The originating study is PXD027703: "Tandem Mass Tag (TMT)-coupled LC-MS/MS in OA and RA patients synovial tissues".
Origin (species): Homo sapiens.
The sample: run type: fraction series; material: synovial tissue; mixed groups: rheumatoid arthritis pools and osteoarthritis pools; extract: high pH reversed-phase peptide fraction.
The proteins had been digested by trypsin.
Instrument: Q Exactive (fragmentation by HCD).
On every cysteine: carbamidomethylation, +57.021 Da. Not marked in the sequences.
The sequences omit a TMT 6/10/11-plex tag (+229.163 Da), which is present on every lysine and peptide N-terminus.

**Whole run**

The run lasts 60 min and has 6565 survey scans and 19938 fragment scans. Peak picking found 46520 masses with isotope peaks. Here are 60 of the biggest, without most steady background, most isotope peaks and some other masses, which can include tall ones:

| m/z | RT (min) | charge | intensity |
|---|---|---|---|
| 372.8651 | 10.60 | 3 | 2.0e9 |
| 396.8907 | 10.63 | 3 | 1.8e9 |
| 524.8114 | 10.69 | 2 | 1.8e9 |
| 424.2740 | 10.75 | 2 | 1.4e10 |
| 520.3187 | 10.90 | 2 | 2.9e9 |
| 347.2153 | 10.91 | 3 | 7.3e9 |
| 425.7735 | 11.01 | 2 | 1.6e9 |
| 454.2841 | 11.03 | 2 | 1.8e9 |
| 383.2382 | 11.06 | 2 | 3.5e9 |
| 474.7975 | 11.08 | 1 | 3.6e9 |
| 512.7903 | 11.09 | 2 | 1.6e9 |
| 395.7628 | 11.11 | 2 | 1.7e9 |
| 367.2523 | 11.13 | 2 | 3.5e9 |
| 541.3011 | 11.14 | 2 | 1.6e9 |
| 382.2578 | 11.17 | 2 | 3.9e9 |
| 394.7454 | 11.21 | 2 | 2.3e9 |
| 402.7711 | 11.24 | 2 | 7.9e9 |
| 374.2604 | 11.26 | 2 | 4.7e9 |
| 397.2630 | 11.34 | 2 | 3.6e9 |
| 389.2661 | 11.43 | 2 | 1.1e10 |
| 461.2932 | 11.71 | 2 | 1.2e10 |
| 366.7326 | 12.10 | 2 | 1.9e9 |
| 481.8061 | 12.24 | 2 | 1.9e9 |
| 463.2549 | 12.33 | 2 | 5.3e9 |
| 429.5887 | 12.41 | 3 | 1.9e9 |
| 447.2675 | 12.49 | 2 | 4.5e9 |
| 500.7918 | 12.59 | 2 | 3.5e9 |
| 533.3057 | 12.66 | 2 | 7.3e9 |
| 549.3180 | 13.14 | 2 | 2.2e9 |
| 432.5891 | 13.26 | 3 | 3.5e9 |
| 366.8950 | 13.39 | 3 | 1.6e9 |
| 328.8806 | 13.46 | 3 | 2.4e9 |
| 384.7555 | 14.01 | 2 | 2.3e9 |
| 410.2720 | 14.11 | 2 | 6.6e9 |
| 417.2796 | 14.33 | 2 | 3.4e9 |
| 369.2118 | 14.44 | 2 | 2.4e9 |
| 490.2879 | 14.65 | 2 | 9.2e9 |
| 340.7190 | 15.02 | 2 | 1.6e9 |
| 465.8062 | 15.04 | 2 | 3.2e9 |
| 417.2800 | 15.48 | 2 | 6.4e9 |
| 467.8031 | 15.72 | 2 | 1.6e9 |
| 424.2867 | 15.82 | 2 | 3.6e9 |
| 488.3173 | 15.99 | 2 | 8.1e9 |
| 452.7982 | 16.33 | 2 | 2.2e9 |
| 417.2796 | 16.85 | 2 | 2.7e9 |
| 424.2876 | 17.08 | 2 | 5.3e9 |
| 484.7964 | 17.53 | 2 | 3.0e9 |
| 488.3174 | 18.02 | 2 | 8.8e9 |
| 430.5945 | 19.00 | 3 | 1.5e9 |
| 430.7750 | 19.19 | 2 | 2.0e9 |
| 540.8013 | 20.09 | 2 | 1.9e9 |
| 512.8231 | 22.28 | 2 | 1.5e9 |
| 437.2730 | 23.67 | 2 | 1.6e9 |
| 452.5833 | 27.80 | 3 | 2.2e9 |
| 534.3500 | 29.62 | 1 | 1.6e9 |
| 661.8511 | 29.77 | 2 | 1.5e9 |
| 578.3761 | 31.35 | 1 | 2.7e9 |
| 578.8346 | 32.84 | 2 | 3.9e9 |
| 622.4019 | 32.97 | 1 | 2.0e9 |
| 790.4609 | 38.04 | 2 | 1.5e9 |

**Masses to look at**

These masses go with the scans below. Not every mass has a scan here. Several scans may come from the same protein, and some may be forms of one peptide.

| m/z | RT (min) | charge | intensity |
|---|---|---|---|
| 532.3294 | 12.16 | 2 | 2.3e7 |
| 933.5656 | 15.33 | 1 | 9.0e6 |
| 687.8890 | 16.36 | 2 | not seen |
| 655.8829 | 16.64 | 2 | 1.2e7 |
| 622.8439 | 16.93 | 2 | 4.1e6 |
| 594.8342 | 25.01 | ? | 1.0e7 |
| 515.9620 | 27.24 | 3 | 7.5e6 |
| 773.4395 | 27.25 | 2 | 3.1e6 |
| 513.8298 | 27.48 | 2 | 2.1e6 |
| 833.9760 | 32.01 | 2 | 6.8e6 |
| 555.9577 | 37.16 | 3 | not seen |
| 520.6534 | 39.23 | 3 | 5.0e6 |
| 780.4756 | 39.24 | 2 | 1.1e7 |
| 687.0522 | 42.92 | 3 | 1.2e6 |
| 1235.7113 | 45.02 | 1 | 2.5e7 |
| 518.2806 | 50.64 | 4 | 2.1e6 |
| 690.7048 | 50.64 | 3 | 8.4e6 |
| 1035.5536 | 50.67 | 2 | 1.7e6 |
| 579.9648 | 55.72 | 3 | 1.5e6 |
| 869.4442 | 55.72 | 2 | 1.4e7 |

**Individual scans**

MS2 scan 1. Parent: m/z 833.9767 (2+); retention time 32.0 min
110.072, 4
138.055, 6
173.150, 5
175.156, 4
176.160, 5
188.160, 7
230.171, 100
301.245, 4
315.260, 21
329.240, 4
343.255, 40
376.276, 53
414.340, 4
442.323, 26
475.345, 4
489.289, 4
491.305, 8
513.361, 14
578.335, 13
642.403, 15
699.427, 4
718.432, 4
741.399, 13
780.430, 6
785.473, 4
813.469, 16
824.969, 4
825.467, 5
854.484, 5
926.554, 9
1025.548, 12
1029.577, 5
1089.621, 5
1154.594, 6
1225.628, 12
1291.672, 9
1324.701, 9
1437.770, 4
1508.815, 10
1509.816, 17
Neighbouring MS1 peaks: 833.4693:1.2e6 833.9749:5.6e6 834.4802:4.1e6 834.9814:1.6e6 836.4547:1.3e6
Peaks accounted for: 376.276 -> y1 +K, 491.305 -> y2 +D, 578.335 -> y3 +S, 741.399 -> y4 +Y, 854.484 -> y5 +L, 1025.548 -> y7 +GN, 1154.594 -> y8 +E, 1225.628 -> y9 +A, 1324.701 -> y10 +V, 343.255 -> b1 +L, 442.323 -> b2 +V, 513.361 -> b3 +A, 642.403 -> b4 +E, 699.427 -> b5 +G, 813.469 -> b6 +N, 926.554 -> b7 +L, 1089.621 -> b8 +Y, 1291.672 -> b10 +SD, 315.260 -> a1, 785.473 -> a6, 824.969 -> precursor-18^2, 825.467 -> precursor-17^2, 230.171 -> tag ion
Peptide call: LVAEGNLYSDK - 99%
Source protein: Spectrin beta chain, erythrocytic (SPTB, P11277)

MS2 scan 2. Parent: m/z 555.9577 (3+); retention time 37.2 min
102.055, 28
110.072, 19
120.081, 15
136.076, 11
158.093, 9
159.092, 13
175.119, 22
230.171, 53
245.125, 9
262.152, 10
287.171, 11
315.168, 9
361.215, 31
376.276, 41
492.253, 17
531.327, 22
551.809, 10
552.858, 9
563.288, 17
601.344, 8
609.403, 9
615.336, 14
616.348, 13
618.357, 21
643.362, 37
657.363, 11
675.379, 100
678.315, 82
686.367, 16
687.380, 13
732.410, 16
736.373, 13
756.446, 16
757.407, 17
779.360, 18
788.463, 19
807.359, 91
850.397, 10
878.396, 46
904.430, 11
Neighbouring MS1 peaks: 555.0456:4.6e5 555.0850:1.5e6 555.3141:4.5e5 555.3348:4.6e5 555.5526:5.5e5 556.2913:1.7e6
Peaks accounted for: 175.119 -> y1 +R, 262.152 -> y2 +S, 531.327 -> y5 +GLV, 618.357 -> y6 +S, 675.379 -> y7 +G, 788.463 -> y8 +L, 361.215 -> b1 +M, 492.253 -> b2 +M, 563.288 -> b3 +A, 678.315 -> b4 +D, 807.359 -> b5 +E, 878.396 -> b6 +A, 158.093 -> y1-17, 245.125 -> y2-17, 657.363 -> y7-18, 779.360 -> a5, 850.397 -> a6, 315.168 -> int LGSG, 102.055 -> immonium E, 230.171 -> tag ion
Peptide call: MMADEALGSGLVSR - 99%
Source protein: Delta(3,5)-Delta(2,4)-dienoyl-CoA isomerase, mitochondrial (ECH1, Q13011)

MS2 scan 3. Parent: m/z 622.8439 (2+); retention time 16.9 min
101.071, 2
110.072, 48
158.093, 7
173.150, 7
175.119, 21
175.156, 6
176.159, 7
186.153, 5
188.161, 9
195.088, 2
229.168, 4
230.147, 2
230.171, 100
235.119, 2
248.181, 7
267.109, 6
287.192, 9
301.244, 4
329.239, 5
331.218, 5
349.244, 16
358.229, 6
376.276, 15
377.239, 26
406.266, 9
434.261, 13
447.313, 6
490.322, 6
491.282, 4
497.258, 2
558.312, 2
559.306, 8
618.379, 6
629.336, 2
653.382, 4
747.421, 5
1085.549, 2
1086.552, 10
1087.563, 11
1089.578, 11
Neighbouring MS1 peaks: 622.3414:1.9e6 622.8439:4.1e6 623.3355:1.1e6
Peaks accounted for: 175.119 -> y1 +R, 497.258 -> y4 +QGH, 377.239 -> b1 +F, 490.322 -> b2 +L, 618.379 -> b3 +Q, 747.421 -> b4 +E, 158.093 -> y1-17, 349.244 -> a1, 101.071 -> immonium Q, 110.072 -> immonium H, 230.171 -> tag ion
Peptide call: FLQEQGHR at M+1 - 98%
Source protein: Complement component C8 gamma chain (C8G, P07360)

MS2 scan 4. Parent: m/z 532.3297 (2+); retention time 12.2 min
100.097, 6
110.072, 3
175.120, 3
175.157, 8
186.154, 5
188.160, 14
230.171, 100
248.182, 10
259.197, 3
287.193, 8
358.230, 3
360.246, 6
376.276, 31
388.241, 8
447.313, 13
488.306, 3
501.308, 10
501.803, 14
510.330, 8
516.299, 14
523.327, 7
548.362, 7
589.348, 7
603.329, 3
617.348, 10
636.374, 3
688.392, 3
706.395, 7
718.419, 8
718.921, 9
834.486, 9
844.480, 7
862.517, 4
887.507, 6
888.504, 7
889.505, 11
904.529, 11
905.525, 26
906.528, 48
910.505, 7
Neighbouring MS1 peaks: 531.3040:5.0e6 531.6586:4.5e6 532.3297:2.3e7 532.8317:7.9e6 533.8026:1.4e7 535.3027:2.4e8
Peaks accounted for: 376.276 -> y1 +K, 447.313 -> y2 +A, 548.362 -> y3 +T, 287.193 -> b1 +G, 358.230 -> b2 +A, 516.299 -> b4 +SA, 617.348 -> b5 +T, 259.197 -> a1, 488.306 -> a4, 523.327 -> precursor-18^2, 230.171 -> tag ion
Peptide call: GASATAK - 35%; else ASAGTAK - 35%

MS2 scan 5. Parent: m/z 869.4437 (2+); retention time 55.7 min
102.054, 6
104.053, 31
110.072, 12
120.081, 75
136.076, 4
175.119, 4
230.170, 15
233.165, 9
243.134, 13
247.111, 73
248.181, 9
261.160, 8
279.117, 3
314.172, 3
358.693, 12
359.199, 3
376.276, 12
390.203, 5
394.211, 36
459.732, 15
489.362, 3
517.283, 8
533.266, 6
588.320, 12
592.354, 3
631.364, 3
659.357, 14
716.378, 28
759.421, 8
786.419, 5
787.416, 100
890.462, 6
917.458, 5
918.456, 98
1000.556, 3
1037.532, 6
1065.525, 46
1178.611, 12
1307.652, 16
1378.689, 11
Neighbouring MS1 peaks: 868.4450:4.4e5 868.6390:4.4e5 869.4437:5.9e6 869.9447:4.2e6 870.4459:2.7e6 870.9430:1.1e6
Peaks accounted for: 247.111 -> y2 +PM, 517.283 -> b3 +GTE, 588.320 -> b4 +A, 659.357 -> b5 +A, 716.378 -> b6 +G, 787.416 -> b7 +A, 918.456 -> b8 +M, 1065.525 -> b9 +F, 1178.611 -> b10 +L, 1307.652 -> b11 +E, 1378.689 -> b12 +A, 631.364 -> a5, 759.421 -> a7, 890.462 -> a8, 1037.532 -> a9, 233.165 -> int FL-28, 243.134 -> int LE, 261.160 -> int FL, 279.117 -> int MF, 314.172 -> int LEA, 390.203 -> int FLE, 102.054 -> immonium E, 104.053 -> immonium M, 120.081 -> immonium F, 230.170 -> tag ion
Peptide call: GTEAAGAMFLEAIPM - 99%
Source protein: Alpha-1-antitrypsin (SERPINA1, P01009)

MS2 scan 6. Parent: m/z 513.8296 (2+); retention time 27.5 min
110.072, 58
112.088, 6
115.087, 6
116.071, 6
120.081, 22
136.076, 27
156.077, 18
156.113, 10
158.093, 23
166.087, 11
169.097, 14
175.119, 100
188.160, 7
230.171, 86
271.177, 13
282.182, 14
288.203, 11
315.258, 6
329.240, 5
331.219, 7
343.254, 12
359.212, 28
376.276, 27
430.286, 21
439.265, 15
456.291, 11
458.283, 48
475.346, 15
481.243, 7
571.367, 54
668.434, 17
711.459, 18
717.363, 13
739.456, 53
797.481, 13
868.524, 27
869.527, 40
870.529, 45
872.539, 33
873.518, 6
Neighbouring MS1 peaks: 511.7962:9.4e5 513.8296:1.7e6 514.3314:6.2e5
Peaks accounted for: 175.119 -> y1 +R, 288.203 -> y2 +I, 456.291 -> y4 +PA, 668.434 -> y6 +VL, 359.212 -> b1 +E, 458.283 -> b2 +V, 571.367 -> b3 +L, 739.456 -> b5 +PA, 158.093 -> y1-17, 271.177 -> y2-17, 439.265 -> y4-17, 331.219 -> a1, 430.286 -> a2, 711.459 -> a5, 169.097 -> int PA, 282.182 -> int LPA, 112.088 -> immonium R-17, 230.171 -> tag ion
Peptide call: EVLPAIR - 90%
Source protein: Sulfhydryl oxidase 1 (QSOX1, O00391)

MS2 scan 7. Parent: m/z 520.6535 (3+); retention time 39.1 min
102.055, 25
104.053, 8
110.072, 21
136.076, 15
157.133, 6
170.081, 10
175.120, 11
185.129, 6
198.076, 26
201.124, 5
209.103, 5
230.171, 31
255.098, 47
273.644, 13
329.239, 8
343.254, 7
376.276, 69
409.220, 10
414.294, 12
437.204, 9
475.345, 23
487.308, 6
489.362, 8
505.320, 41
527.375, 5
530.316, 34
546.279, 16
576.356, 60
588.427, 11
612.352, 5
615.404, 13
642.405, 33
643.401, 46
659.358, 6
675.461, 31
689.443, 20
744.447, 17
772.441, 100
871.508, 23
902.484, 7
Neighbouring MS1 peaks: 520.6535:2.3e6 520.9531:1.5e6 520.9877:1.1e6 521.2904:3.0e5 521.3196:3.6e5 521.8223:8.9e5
Peaks accounted for: 376.276 -> y1 +K, 505.320 -> y2 +E, 576.356 -> y3 +A, 689.443 -> y4 +L, 329.239 -> b1 +V, 530.316 -> b4 +SGG, 643.401 -> b5 +L, 772.441 -> b6 +E, 871.508 -> b7 +V, 487.308 -> y2-18, 615.404 -> a5, 744.447 -> a6, 157.133 -> int LA-28, 185.129 -> int LA, 102.055 -> immonium E, 230.171 -> tag ion
Peptide call: VSGGLEVLAEK - 99%
Source protein: Acidic leucine-rich nuclear phosphoprotein 32 family member A (ANP32A, P39687) (or a close relative)

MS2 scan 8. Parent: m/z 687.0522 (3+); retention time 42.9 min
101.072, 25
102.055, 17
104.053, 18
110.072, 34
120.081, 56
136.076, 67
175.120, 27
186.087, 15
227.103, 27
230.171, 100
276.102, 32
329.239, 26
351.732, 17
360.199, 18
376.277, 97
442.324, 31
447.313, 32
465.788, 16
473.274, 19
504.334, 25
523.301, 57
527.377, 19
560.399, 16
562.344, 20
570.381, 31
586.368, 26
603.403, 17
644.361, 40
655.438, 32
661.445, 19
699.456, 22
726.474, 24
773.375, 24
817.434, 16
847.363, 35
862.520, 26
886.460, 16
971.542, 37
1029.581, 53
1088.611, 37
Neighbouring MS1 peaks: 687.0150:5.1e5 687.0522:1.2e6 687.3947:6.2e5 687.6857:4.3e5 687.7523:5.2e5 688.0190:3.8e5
Peaks accounted for: 175.120 -> y1 +R, 360.199 -> y3 +GQ, 586.368 -> y5 +LL, 699.456 -> y6 +L, 862.520 -> y7 +Y, 1088.611 -> y9 +PE, 329.239 -> b1 +V, 442.324 -> b2 +I, 570.381 -> b3 +Q, 971.542 -> b7, 101.072 -> immonium Q, 102.055 -> immonium E, 136.076 -> immonium Y, 230.171 -> tag ion
Peptide call: VIQGQTDPEYLLLGQR - 99%
Source protein: Spectrin beta chain, erythrocytic (SPTB, P11277)

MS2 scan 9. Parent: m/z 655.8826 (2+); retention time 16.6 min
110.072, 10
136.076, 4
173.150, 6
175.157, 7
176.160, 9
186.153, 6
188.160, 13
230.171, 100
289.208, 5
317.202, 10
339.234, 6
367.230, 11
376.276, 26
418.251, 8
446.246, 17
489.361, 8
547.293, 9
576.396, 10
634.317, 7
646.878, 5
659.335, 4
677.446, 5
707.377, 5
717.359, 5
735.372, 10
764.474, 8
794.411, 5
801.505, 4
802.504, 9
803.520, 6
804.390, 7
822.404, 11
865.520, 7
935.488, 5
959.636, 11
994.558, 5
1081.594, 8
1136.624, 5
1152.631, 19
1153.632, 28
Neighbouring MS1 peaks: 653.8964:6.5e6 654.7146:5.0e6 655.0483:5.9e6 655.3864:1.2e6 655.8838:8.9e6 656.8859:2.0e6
Peaks accounted for: 376.276 -> y1 +K, 489.361 -> y2 +L, 576.396 -> y3 +S, 677.446 -> y4 +T, 764.474 -> y5 +S, 865.520 -> y6 +T, 994.558 -> y7 +E, 317.202 -> b1 +S, 446.246 -> b2 +E, 547.293 -> b3 +T, 735.372 -> b5 +ST, 822.404 -> b6 +S, 935.488 -> b7 +L, 717.359 -> b5-18, 804.390 -> b6-18, 289.208 -> a1, 418.251 -> a2, 707.377 -> a5, 794.411 -> a6, 646.878 -> precursor-18^2, 230.171 -> tag ion
Peptide call: SETSTSLK - 99%
Source protein: Collagen alpha-1(XII) chain (COL12A1, Q99715)

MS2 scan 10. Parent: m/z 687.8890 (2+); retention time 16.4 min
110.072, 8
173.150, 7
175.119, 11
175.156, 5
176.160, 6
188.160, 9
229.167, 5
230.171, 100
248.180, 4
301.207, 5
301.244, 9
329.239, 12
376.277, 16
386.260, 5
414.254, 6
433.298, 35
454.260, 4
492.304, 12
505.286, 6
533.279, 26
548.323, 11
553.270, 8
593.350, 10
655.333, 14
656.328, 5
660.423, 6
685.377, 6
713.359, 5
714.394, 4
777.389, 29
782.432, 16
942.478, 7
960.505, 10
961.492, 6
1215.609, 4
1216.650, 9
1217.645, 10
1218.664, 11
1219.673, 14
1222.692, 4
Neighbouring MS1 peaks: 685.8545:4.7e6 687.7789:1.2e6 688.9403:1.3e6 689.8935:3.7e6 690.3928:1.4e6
Peaks accounted for: 376.277 -> y1 +K, 433.298 -> y2 +G, 548.323 -> y3 +D, 685.377 -> y4 +H, 782.432 -> y5 +P, 329.239 -> b1 +V, 492.304 -> b2 +Y, 593.350 -> b3 +T, 942.478 -> b6 +PHD, 301.244 -> a1, 110.072 -> immonium H, 230.171 -> tag ion
Peptide call: VYTPHDGK - 90%
Source protein: Spectrin beta chain, erythrocytic (SPTB, P11277)

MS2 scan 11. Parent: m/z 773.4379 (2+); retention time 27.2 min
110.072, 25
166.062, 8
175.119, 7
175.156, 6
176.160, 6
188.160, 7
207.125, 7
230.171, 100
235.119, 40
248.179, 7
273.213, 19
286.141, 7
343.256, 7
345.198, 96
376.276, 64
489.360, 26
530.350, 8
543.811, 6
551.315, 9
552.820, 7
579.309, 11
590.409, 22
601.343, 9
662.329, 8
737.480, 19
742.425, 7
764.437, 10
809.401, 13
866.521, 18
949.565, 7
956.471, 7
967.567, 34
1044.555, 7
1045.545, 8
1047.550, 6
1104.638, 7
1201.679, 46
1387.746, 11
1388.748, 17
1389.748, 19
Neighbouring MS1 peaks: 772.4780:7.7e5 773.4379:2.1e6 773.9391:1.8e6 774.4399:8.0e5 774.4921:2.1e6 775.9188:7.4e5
Peaks accounted for: 376.276 -> y1 +K, 489.360 -> y2 +L, 590.409 -> y3 +T, 737.480 -> y4 +F, 866.521 -> y5 +E, 967.567 -> y6 +T, 552.820 -> y7^2 +H, 1201.679 -> y8 +P, 601.343 -> y8^2, 345.198 -> b1 +D, 579.309 -> b3 +PH, 809.401 -> b5 +TE, 956.471 -> b6 +F, 949.565 -> y6-18, 543.811 -> y7-18^2, 551.315 -> a3, 764.437 -> precursor-18^2, 207.125 -> int PH-28, 235.119 -> int PH, 110.072 -> immonium H, 230.171 -> tag ion
Peptide call: DPHTEFTLK - 99%
Source protein: Collagen alpha-1(XII) chain (COL12A1, Q99715)

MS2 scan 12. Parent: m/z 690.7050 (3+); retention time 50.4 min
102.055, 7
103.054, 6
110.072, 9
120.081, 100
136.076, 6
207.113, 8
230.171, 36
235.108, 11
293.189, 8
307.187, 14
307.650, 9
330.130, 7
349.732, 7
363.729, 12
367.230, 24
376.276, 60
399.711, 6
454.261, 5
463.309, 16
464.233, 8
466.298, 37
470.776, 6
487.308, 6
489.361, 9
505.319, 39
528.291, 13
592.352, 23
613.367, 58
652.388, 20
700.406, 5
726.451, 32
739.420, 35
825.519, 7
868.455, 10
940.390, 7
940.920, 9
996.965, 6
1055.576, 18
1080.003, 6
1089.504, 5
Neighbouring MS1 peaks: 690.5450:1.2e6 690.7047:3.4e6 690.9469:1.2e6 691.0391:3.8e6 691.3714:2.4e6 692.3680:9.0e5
Peaks accounted for: 376.276 -> y1 +K, 505.319 -> y2 +E, 652.388 -> y3 +F, 739.420 -> y4 +S, 868.455 -> y5 +E, 367.230 -> b1 +H, 466.298 -> b2 +V, 613.367 -> b3 +F, 307.187 -> b3^2, 726.451 -> b4 +I, 363.729 -> b4^2, 825.519 -> b5 +V, 470.776 -> b6^2 +D, 1055.576 -> b7 +D, 528.291 -> b7^2, 487.308 -> y2-18, 207.113 -> int SF-28, 235.108 -> int SF, 330.130 -> int VDD, 102.055 -> immonium E, 110.072 -> immonium H, 120.081 -> immonium F, 230.171 -> tag ion
Peptide call: HVFIVDDFESFEK - 99%
Source protein: Collagen alpha-1(XII) chain (COL12A1, Q99715)

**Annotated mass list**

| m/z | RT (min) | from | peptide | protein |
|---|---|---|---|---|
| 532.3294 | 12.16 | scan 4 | GASATAK (only a guess) | - |
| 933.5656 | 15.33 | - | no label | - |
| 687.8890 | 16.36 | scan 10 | VYTPHDGK | SPTB |
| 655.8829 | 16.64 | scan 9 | SETSTSLK | COL12A1 |
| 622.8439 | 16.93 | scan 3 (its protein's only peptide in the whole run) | FLQEQGHR at M+1 | C8G (rests on one peptide) |
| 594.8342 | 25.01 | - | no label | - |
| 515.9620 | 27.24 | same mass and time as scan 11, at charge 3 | DPHTEFTLK | COL12A1 |
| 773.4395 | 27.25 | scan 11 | DPHTEFTLK | COL12A1 |
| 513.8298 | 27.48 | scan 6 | EVLPAIR | QSOX1 |
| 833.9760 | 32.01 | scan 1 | LVAEGNLYSDK | SPTB |
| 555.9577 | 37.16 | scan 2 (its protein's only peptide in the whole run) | MMADEALGSGLVSR | ECH1 (rests on one peptide) |
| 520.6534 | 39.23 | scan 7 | VSGGLEVLAEK | ANP32A (or a close relative) |
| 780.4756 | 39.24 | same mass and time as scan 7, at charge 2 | VSGGLEVLAEK | ANP32A (or a close relative) |
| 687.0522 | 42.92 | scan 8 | VIQGQTDPEYLLLGQR | SPTB |
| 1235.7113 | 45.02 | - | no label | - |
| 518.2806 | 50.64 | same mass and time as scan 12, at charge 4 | HVFIVDDFESFEK | COL12A1 |
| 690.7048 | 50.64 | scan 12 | HVFIVDDFESFEK | COL12A1 |
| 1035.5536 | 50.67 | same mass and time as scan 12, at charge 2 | HVFIVDDFESFEK | COL12A1 |
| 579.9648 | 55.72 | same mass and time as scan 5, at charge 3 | GTEAAGAMFLEAIPM | SERPINA1 |
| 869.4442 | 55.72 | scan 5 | GTEAAGAMFLEAIPM | SERPINA1 |

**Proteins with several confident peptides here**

- Scans 1, 8 and 10: 3 peptides of Spectrin beta chain, erythrocytic (SPTB, P11277). These scans cover residues 380-387, 1127-1142 and 1234-1244 of its 2137 residues.
- Scans 9, 11 and 12: 3 peptides of Collagen alpha-1(XII) chain (COL12A1, Q99715). These scans cover residues 487-495, 1615-1622 and 2479-2491 of its 3063 residues.